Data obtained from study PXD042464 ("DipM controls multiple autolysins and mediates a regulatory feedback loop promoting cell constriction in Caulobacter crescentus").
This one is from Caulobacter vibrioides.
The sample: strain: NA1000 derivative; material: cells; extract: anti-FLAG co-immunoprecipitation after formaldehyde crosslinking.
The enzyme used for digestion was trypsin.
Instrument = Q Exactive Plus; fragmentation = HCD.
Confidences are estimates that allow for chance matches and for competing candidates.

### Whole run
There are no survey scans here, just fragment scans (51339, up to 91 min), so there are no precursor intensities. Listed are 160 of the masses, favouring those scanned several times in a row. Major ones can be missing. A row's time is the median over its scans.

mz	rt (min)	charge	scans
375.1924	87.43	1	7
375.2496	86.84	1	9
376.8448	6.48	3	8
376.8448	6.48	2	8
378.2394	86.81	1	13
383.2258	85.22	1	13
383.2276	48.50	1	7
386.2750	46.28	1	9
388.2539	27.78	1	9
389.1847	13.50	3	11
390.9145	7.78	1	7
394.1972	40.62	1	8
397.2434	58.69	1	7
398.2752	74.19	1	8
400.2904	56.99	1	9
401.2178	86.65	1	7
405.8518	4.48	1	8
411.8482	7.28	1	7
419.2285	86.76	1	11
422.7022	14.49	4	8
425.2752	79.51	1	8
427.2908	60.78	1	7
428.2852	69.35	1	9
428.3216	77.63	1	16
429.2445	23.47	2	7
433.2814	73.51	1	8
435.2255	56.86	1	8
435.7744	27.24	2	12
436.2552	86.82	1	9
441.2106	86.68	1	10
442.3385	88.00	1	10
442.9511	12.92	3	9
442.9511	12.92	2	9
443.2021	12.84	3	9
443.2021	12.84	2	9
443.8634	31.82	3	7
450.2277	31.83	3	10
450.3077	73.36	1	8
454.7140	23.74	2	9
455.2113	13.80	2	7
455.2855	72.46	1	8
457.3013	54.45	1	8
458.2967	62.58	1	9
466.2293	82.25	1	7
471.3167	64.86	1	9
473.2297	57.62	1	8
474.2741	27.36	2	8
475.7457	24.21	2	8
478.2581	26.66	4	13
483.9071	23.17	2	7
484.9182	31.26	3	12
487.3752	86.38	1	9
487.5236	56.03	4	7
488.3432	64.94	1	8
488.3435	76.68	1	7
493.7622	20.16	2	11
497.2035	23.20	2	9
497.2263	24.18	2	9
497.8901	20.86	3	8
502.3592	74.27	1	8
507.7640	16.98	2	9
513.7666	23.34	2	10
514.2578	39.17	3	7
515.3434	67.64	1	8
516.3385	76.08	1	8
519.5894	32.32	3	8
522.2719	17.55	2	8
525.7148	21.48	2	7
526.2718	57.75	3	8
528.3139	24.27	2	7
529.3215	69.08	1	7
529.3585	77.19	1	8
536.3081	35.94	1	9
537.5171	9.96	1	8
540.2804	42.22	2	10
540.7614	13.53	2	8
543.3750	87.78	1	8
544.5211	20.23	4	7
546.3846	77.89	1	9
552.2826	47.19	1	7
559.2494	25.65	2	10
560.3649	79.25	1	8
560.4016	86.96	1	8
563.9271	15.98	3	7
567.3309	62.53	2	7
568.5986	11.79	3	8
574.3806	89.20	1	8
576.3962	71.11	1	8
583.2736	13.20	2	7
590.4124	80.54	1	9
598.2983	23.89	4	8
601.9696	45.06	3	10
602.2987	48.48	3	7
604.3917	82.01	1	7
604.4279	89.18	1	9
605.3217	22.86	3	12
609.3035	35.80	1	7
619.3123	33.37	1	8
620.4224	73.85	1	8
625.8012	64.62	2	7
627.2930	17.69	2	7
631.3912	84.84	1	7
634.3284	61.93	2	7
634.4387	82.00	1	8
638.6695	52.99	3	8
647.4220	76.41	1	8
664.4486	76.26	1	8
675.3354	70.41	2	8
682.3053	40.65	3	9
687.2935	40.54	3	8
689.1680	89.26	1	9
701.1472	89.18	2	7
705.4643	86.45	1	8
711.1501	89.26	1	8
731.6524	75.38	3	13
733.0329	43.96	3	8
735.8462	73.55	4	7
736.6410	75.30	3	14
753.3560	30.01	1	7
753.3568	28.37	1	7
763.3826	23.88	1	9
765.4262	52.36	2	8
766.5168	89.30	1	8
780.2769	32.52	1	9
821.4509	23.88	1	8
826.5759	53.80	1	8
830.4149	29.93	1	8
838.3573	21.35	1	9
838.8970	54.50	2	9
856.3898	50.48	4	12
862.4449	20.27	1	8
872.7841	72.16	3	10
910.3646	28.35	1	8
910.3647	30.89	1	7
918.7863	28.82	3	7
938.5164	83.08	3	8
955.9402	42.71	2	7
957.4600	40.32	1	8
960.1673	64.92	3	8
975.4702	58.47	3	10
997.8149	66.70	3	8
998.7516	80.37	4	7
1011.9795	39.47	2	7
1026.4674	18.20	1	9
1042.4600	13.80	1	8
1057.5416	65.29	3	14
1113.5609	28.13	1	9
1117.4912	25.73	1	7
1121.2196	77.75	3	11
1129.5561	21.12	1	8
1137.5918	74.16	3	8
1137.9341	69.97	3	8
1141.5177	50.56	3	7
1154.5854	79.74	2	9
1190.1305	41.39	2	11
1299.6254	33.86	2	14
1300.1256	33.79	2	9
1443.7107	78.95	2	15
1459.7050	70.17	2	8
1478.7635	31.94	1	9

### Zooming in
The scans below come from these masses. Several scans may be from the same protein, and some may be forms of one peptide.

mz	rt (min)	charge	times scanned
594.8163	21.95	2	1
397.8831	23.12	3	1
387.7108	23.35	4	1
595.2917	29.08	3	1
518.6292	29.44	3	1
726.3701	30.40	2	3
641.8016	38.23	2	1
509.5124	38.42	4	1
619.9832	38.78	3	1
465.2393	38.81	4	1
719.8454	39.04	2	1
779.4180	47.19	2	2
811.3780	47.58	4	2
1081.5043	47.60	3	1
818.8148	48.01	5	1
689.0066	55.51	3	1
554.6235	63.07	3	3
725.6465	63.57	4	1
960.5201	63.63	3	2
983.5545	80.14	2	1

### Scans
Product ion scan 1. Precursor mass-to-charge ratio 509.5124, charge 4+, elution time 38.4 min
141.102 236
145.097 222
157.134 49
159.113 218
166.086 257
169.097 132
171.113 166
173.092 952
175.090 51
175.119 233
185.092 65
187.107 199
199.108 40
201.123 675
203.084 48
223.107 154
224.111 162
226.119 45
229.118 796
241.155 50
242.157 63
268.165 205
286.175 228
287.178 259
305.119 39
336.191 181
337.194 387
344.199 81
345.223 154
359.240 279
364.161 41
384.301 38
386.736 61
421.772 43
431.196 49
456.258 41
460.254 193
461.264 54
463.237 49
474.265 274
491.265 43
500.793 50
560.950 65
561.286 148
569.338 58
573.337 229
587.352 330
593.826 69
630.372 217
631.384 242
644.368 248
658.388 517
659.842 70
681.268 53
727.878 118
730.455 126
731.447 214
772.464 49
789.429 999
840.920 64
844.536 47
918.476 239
Likeliest peptide: VSPAPEHMADIDKALDVAR
Certainty: very high
Lower-ranked matches: none in contention
Ions assigned: 159.113 a2; 169.097 b2-H2O; 175.119 y1; 187.107 b2; 345.223 y3; 386.736 y7^2+; 460.254 y4; 500.793 y9^2+; 560.950 y15^3+; 573.337 y5; 593.826 y11^2+; 644.368 y6; 727.878 y13^2+; 772.464 y7; 840.920 y15^2+

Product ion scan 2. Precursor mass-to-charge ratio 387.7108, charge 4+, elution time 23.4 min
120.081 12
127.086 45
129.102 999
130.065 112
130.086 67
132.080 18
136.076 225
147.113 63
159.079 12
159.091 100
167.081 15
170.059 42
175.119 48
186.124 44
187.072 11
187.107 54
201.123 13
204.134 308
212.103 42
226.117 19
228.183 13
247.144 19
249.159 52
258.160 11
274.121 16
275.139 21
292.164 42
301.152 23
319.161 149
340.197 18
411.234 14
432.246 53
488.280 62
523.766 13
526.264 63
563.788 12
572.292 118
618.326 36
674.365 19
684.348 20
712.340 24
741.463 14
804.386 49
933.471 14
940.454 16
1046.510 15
Likeliest peptide: IYKPNKADWLDGK
Certainty: very high
Lower-ranked matches: none in contention
Ions assigned: 129.102 y1-H2O; 130.086 y1-NH3; 136.076 imm(Y); 147.113 y1; 159.091 imm(W); 186.124 y2-H2O; 187.072 int AD; 187.107 y2-NH3; 204.134 y2; 212.103 int PN; 249.159 a2; 292.164 int YK; 301.152 y3-H2O; 319.161 y3; 340.197 int KPN; 411.234 int PNKA; 432.246 y4; 523.766 y9^2+; 526.264 int PNKAD; 572.292 y10^2+; 618.326 y5; 712.340 int PNKADW; 804.386 y7

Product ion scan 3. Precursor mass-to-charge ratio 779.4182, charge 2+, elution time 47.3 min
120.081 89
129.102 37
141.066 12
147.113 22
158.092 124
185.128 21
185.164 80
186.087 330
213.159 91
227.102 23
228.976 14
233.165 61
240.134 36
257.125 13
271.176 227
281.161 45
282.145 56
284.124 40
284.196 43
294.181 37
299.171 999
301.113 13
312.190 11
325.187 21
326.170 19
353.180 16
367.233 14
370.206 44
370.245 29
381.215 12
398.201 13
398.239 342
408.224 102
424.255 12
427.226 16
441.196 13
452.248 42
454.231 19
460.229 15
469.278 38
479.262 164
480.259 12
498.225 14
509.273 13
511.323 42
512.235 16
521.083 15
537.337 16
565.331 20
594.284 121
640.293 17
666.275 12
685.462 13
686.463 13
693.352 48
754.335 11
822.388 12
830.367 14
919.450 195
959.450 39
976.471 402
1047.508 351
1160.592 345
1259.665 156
Likeliest peptide: NALVIAGPEVDANFK
Certainty: very high
Lower-ranked matches: none in contention
Ions assigned: 120.081 imm(F); 129.102 y1-H2O; 147.113 y1; 158.092 a2; 185.128 int AL; 185.164 int LV-CO; 186.087 b2; 213.159 int LV; 227.102 int PE; 271.176 a3; 281.161 b3-H2O; 282.145 b3-NH3; 284.124 int GPE; 284.196 int ALV; 294.181 y2; 299.171 b3; 301.113 int DAN; 326.170 int PEV; 370.245 a4; 381.215 b4-NH3; 398.239 b4; 408.224 y3; 441.196 int PEVD; 460.229 y8^2+; 479.262 y4; 511.323 b5; 512.235 int PEVDA; 565.331 b6-NH3; 594.284 y5; 693.352 y6; 919.450 y8; 959.450 y9-NH3; 976.471 y9; 1047.508 y10; 1160.592 y11; 1259.665 y12

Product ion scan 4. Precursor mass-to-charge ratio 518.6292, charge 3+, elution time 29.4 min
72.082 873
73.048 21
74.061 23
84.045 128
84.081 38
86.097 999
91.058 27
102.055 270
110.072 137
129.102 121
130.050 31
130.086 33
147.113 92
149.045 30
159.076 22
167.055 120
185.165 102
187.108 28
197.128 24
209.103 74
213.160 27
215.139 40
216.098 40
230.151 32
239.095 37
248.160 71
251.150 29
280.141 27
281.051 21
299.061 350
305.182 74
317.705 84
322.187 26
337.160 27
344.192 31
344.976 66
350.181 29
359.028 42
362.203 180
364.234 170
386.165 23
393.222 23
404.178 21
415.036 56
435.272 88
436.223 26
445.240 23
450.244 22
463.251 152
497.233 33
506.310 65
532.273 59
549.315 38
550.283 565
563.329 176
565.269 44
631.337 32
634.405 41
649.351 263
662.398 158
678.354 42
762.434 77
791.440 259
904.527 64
Likeliest peptide: ILHAAGVELVSTGGTK as its M+1 isotope
Certainty: high
Lower-ranked matches: none in contention
Ions assigned: 72.082 imm(V); 74.061 y1^2+; 84.045 imm(E-H2O); 84.081 imm(K-NH3); 86.097 imm(L/I); 102.055 imm(E); 110.072 imm(H); 129.102 y1-H2O; 130.086 y1-NH3; 147.113 y1; 159.076 int TG; 185.165 int LV-CO; 187.108 int VS; 209.103 int HA; 213.160 int LV; 216.098 int TGG; 230.151 y2-H2O; 248.160 y2; 251.150 int LH; 280.141 int HAA; 305.182 y3; 322.187 int LHA; 337.160 int HAAG; 344.192 y4-H2O; 362.203 y4; 364.234 b3; 393.222 int LHAA; 435.272 b4; 445.240 y5-H2O; 463.251 y5; 506.310 b5; 532.273 y6-H2O; 550.283 y6; 563.329 b6; 631.337 y7-H2O; 634.405 a7; 649.351 y7; 662.398 b7; 762.434 y8; 791.440 b8; 904.527 b9

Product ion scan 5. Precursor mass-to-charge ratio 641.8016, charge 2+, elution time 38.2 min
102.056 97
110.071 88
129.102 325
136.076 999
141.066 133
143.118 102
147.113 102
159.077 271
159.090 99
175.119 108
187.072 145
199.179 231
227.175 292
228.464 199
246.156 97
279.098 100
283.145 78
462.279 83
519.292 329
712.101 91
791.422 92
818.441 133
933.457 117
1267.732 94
Likeliest peptide: GEYDADLGPFAK
Certainty: very high
Lower-ranked matches: none in contention
Ions assigned: 102.056 imm(E); 129.102 y1-H2O; 136.076 imm(Y); 147.113 y1; 159.077 a2; 187.072 b2; 279.098 int YD; 519.292 y5; 818.441 y8; 933.457 y9

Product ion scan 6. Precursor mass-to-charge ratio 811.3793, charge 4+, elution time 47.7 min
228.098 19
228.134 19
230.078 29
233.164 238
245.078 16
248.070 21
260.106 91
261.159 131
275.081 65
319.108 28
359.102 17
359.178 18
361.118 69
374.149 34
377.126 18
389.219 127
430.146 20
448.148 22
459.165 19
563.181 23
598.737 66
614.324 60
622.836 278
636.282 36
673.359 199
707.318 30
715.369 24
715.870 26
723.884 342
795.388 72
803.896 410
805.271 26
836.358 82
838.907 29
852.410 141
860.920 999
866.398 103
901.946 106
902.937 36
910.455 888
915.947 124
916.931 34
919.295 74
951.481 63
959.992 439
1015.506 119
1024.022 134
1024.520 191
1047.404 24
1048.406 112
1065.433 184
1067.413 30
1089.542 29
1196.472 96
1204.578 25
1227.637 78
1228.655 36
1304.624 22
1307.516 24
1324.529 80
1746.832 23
Likeliest peptide: FLQSC(cam)AEDNMQVVNC(cam)TTPANYFHALRR
Certainty: very high
Lower-ranked matches: none in contention
Ions assigned: 228.134 int QV; 230.078 int DN; 233.164 a2; 245.078 int ED; 248.070 int SC(cam); 260.106 int MQ; 261.159 b2; 275.081 int NC(cam); 319.108 int SC(cam)A; 361.118 int C(cam)AE; 374.149 int NMQ; 389.219 b3; 448.148 int SC(cam)AE; 614.324 y10-NH3^2+; 622.836 y10^2+; 636.282 b5; 673.359 y11^2+; 707.318 b6; 715.369 y12-NH3^2+; 715.870 y12-NH3^2+ isotope; 723.884 y12^2+; 795.388 y13-NH3^2+; 803.896 y13^2+; 836.358 b7; 852.410 y14-NH3^2+; 860.920 y14^2+; 901.946 y15-NH3^2+; 910.455 y15^2+; 951.481 y16-NH3^2+; 959.992 y16^2+; 1015.506 y17-NH3^2+; 1024.022 y17^2+; 1024.520 y17^2+ isotope; 1048.406 b9-NH3; 1065.433 b9; 1089.542 y18^2+; 1196.472 b10; 1227.637 y10-NH3; 1307.516 b11-NH3; 1324.529 b11

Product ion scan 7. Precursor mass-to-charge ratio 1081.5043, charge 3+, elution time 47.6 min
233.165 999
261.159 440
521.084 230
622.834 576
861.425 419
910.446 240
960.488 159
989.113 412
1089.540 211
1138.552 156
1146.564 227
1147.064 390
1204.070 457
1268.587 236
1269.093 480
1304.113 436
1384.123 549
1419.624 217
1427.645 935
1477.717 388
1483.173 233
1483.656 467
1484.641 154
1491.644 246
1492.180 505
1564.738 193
Same neutral mass as scan 6, in a different charge state and at about the same time. The peaks in common include that scan's b2, y10^2+, y15^2+ and y18^2+.
Likeliest peptide: FLQSC(cam)AEDNMQVVNC(cam)TTPANYFHALRR
Certainty: high
Lower-ranked matches: none in contention
Ions assigned: 233.165 a2; 261.159 b2; 622.834 y10^2+; 910.446 y15^2+; 1089.540 y18^2+; 1146.564 y19^2+; 1147.064 y19^2+ isotope; 1204.070 y20^2+; 1268.587 y21^2+; 1269.093 y21^2+ isotope; 1304.113 y22^2+; 1384.123 y23^2+; 1427.645 y24^2+; 1483.173 y25-NH3^2+; 1491.644 y25^2+

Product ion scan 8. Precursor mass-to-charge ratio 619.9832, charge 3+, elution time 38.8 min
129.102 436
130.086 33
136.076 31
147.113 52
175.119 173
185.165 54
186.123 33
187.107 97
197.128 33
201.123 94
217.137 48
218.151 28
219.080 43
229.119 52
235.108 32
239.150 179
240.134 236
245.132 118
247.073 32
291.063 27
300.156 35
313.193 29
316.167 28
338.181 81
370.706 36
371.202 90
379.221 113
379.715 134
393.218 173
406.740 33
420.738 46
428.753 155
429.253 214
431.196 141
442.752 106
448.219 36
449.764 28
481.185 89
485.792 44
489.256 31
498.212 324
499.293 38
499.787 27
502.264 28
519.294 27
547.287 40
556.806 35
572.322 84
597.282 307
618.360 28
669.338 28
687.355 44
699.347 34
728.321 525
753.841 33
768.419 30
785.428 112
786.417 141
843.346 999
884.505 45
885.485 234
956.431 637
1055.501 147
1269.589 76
Likeliest peptide: QKFGKDVVIDMVC(cam)YR
Certainty: very high
Lower-ranked matches: none in contention
Ions assigned: 136.076 imm(Y); 175.119 y1; 186.123 int GK; 201.123 int ID-CO; 219.080 int DM-CO; 229.119 int ID; 239.150 b2-H2O; 240.134 b2-NH3; 247.073 int DM; 338.181 y2; 393.218 b7-H2O^2+; 442.752 b8-H2O^2+; 448.219 int FGKD; 481.185 y3-NH3; 498.212 y3; 499.293 b9-H2O^2+; 499.787 b9-NH3^2+; 556.806 b10-H2O^2+; 572.322 b5-NH3; 597.282 y4; 699.347 y11^2+; 728.321 y5; 785.428 b7-H2O; 786.417 b7-NH3; 843.346 y6; 884.505 b8-H2O; 885.485 b8-NH3; 956.431 y7; 1055.501 y8; 1269.589 y10

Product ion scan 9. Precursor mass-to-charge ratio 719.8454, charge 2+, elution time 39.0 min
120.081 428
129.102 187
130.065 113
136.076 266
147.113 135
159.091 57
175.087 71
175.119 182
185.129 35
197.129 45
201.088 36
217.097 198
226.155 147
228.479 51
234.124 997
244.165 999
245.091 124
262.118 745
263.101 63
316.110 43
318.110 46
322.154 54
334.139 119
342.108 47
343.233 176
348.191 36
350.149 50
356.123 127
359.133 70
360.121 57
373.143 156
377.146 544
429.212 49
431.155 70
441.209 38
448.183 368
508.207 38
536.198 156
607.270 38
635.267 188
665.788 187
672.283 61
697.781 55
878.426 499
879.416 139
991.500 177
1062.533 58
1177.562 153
Likeliest peptide: NFDAIGDEAYVPK
Certainty: very high
Lower-ranked matches: none in contention
Ions assigned: 120.081 imm(F); 129.102 y1-H2O; 136.076 imm(Y); 147.113 y1; 185.129 int AI; 197.129 int VP; 201.088 int EA; 226.155 y2-H2O; 234.124 a2; 244.165 y2; 245.091 b2-NH3; 262.118 b2; 263.101 int FD; 334.139 int FDA; 343.233 y3; 359.133 b3-H2O; 360.121 b3-NH3; 377.146 b3; 431.155 b4-NH3; 448.183 b4; 878.426 y8; 991.500 y9; 1062.533 y10; 1177.562 y11

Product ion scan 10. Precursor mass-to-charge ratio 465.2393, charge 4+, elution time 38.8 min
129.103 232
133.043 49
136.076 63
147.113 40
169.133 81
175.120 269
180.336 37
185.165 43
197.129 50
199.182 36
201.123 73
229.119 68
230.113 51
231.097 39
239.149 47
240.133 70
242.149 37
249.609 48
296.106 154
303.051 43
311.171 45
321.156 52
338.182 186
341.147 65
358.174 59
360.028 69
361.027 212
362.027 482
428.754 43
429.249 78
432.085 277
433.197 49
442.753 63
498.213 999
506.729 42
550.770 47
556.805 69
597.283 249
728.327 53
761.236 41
The same neutral mass as scan 8, at another charge and at about the same time. The peaks in common include that scan's y1, y2, y3, y4 and y5.
Likeliest peptide: QKFGKDVVIDMVC(cam)YR
Certainty: high
Lower-ranked matches: none in contention
Ions assigned: 133.043 imm(C(cam)); 136.076 imm(Y); 175.120 y1; 201.123 int ID-CO; 229.119 int ID; 239.149 b2-H2O; 240.133 b2-NH3; 249.609 y3^2+; 321.156 y2-NH3; 338.182 y2; 442.753 b8-H2O^2+; 498.213 y3; 556.805 b10-H2O^2+; 597.283 y4; 728.327 y5

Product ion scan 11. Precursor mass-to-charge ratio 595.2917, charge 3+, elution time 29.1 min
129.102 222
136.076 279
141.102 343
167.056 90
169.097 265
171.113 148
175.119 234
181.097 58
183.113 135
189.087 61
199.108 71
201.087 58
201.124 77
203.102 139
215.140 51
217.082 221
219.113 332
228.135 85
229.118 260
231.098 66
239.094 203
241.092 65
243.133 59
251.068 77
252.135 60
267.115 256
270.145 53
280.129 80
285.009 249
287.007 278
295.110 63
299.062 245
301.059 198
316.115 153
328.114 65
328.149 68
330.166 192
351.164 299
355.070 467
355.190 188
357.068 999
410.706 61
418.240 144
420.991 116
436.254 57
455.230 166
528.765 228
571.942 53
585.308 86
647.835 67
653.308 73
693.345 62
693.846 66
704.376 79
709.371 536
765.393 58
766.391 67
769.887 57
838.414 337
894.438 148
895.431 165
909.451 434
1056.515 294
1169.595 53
Likeliest peptide: APTESELFAEGPHAATR
Certainty: very high
Lower-ranked matches: none in contention
Ions assigned: 141.102 a2; 169.097 b2; 175.119 y1; 252.135 b3-H2O; 270.145 b3; 328.149 int PTE; 330.166 int SEL; 355.190 y7^2+; 410.706 y8-H2O^2+; 418.240 y4; 455.230 y9^2+; 528.765 y10^2+; 585.308 y11^2+; 693.345 y13^2+; 693.846 y13^2+ isotope; 709.371 y7; 838.414 y8; 909.451 y9; 1056.515 y10; 1169.595 y11

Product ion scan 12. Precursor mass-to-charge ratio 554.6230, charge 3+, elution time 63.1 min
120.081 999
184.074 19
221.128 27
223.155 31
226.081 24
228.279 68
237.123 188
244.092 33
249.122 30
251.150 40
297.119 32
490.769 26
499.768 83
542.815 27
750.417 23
Likeliest peptide: HLKELETFLNEAFA
Certainty: high
Lower-ranked matches: none in contention
Ions assigned: 120.081 imm(F); 221.128 int TF-CO; 223.155 a2; 226.081 int NE-H2O; 237.123 y2; 244.092 int NE; 249.122 int TF; 251.150 b2; 490.769 b8-H2O^2+; 499.768 b8^2+; 750.417 b6

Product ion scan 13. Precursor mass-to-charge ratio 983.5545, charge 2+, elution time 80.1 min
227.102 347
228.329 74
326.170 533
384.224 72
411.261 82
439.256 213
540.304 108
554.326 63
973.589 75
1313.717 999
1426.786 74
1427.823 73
Likeliest peptide: TLPEVLPGADIFLGLSAPR
Certainty: low
Lower-ranked matches: none in contention
Ions assigned: 227.102 int PE; 326.170 int PEV; 439.256 int LPEV; 540.304 b5; 973.589 y9; 1313.717 y13; 1426.786 y14

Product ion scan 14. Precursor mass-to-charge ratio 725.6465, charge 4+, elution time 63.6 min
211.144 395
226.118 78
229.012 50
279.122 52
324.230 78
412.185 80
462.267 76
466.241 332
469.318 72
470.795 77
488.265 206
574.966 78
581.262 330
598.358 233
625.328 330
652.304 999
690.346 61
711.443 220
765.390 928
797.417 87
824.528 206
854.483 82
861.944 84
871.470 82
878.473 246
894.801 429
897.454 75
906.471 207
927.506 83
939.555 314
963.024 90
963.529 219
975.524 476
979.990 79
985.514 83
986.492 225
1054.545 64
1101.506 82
Likeliest peptide: LAGKVEIIDPQADKDLFAPLIADYQR
Certainty: very high
Lower-ranked matches: none in contention
Ions assigned: 211.144 int PL; 226.118 int PQ; 324.230 int PLI; 412.185 int DPQA; 466.241 y3; 469.318 b5; 488.265 y8^2+; 581.262 y4; 598.358 b6; 652.304 y5; 711.443 b7; 765.390 y6; 797.417 b15^2+; 824.528 b8; 878.473 y7; 927.506 b17^2+; 939.555 b9; 963.024 b18^2+; 975.524 y8

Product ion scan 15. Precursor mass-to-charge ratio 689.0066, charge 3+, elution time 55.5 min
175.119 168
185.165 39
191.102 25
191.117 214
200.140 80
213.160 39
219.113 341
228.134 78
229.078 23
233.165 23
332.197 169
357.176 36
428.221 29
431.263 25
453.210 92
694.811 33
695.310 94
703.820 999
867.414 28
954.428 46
Likeliest peptide: AFIVIDPPFERPDDYDR
Certainty: high
Lower-ranked matches: none in contention
Ions assigned: 175.119 y1; 185.165 int IV-CO; 191.117 a2; 213.160 int IV; 219.113 b2; 332.197 b3; 431.263 b4; 453.210 y3; 694.811 y11-H2O^2+; 695.310 y11-NH3^2+; 703.820 y11^2+; 867.414 y14^2+

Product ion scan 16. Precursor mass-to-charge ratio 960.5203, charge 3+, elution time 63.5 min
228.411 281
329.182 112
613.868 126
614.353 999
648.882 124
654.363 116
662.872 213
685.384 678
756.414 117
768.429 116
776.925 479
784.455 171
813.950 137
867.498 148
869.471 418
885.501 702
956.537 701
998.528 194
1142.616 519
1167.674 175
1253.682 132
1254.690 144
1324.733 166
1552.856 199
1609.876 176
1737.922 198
Likeliest peptide: KVATVRPDWLSALDGQWATVAPAVEAK
Certainty: high
Lower-ranked matches: none in contention
Ions assigned: 329.182 y3-H2O; 614.353 y6; 654.363 b12-NH3^2+; 662.872 b12^2+; 685.384 y7; 776.925 b14^2+; 784.455 y8; 867.498 b8; 869.471 b16^2+; 885.501 y9; 956.537 y10; 998.528 y19-NH3^2+; 1142.616 y11; 1253.682 b11; 1254.690 b11 isotope; 1324.733 b12; 1552.856 b14; 1609.876 b15; 1737.922 b16

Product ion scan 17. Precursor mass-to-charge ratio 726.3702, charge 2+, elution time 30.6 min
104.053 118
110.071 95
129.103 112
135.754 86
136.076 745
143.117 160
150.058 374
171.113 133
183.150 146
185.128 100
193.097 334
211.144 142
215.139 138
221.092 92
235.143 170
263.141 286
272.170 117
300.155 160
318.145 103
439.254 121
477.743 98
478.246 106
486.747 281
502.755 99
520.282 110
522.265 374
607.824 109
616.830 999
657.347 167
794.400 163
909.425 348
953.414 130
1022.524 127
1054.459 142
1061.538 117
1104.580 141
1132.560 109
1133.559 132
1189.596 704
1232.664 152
Likeliest peptide: YVGRPASASTAAGLM
Certainty: moderate
Lower-ranked matches: none in contention
Ions assigned: 104.053 imm(M); 136.076 imm(Y); 150.058 y1; 235.143 a2; 263.141 b2; 486.747 b10-H2O^2+; 522.265 b11-H2O^2+; 1061.538 b11; 1189.596 b13

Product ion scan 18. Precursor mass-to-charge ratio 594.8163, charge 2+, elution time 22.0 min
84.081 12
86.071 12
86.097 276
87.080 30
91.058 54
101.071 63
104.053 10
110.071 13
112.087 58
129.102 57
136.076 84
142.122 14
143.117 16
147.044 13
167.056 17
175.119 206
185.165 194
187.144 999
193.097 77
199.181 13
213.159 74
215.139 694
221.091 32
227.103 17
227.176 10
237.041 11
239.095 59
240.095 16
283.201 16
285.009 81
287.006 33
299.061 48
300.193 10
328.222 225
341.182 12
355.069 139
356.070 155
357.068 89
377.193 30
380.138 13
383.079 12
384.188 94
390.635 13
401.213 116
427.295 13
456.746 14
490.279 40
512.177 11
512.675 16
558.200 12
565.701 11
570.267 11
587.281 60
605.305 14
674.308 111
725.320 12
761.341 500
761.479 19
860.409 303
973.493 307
Likeliest peptide: no confident match
A peptide near this m/z would explain some peaks: TILVSSGEPER/2 at m/z 594.32, with 175.119 y1; 215.139 b2; 328.222 b3; 401.213 y3; 427.295 b4; 587.281 y5; 674.308 y6; 761.341 y7; 860.409 y8; 973.493 y9

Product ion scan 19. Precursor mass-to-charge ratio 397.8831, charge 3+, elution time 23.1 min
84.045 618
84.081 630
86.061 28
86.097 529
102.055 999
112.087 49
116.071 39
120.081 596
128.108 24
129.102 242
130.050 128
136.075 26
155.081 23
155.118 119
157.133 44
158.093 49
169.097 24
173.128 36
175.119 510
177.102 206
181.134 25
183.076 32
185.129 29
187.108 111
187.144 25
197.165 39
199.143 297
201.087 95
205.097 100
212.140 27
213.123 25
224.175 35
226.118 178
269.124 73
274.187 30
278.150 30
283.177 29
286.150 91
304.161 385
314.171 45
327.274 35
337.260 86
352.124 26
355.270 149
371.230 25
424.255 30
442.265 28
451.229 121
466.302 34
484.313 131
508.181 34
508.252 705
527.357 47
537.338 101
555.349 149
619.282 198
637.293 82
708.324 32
Likeliest peptide: KLIEAEGFER
Certainty: very high
Lower-ranked matches: none in contention
Ions assigned: 84.045 imm(E-H2O); 84.081 imm(K-NH3); 86.097 imm(L/I); 102.055 imm(E); 112.087 imm(R-NH3); 120.081 imm(F); 158.093 y1-NH3; 175.119 y1; 177.102 int GF-CO; 183.076 int EA-H2O; 201.087 int EA; 205.097 int GF; 224.175 b2-H2O; 226.118 y3^2+; 286.150 y2-H2O; 304.161 y2; 314.171 int IEA; 327.274 a3; 337.260 b3-H2O; 355.270 b3; 451.229 y3; 466.302 b4-H2O; 484.313 b4; 508.252 y4; 527.357 a5; 537.338 b5-H2O; 555.349 b5; 619.282 y5-H2O; 637.293 y5; 708.324 y6

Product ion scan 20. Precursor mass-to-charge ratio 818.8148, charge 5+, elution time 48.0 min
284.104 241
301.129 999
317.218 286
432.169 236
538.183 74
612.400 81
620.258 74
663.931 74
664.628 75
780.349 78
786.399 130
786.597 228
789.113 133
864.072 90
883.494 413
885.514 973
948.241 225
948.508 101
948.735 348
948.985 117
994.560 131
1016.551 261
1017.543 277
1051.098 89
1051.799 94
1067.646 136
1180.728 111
Likeliest peptide: YHMGASSDREFDDNKVHLSLTANPSHLEIVNPVVIGK
Certainty: low
Lower-ranked matches: none in contention
Ions assigned: 301.129 b2; 317.218 y3; 432.169 b3; 612.400 y6; 994.560 y19^2+; 1051.098 y20^2+; 1067.646 y10; 1180.728 y11

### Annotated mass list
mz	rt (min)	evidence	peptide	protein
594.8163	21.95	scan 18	no label	-
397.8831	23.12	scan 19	KLIEAEGFER	sucA
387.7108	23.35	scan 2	IYKPNKADWLDGK	sucA
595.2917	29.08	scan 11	APTESELFAEGPHAATR	TonB-dependent receptor (A0A0H3C421)
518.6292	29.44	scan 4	ILHAAGVELVSTGGTK as its M+1 isotope	purH
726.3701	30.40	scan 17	YVGRPASASTAAGLM (uncertain)	sucA, if the peptide is right
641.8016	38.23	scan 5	GEYDADLGPFAK	TonB-dependent receptor (A0A0H3C421)
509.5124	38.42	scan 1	VSPAPEHMADIDKALDVAR	lpxI
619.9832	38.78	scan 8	QKFGKDVVIDMVC(cam)YR	sucA
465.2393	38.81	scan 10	QKFGKDVVIDMVC(cam)YR	sucA
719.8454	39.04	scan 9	NFDAIGDEAYVPK	TonB-dependent receptor (A0A0H3C421)
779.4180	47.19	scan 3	NALVIAGPEVDANFK	rplD
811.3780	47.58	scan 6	FLQSC(cam)AEDNMQVVNC(cam)TTPANYFHALRR	sucA
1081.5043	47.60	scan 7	FLQSC(cam)AEDNMQVVNC(cam)TTPANYFHALRR	sucA
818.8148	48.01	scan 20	YHMGASSDREFDDNKVHLSLTANPSHLEIVNPVVIGK (uncertain)	sucA, if the peptide is right
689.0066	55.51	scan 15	AFIVIDPPFERPDDYDR	rlmJ
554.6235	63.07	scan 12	HLKELETFLNEAFA	sucA
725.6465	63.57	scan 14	LAGKVEIIDPQADKDLFAPLIADYQR	NADP-dependent malic enzyme (A0A0H3CCV7)
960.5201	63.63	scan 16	KVATVRPDWLSALDGQWATVAPAVEAK	sucA
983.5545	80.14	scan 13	TLPEVLPGADIFLGLSAPR (uncertain)	NADP-dependent malic enzyme (A0A0H3CCV7), if the peptide is right

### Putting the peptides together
- Scans 2, 6, 7, 8, 10, 12, 16 and 19: 6 peptides of 2-oxoglutarate dehydrogenase E1 component (sucA, A0A0H3C4B5). These scans cover residues 71-97, 239-248, 481-495, 561-573, 779-805 and 974-987 of its 987 residues. Scans 17 and 20 may belong here too.
- Scans 5, 9 and 11: 3 peptides of TonB-dependent receptor (CCNA_00214, A0A0H3C421). These scans cover residues 312-323, 378-390 and 460-476 of its 681 residues.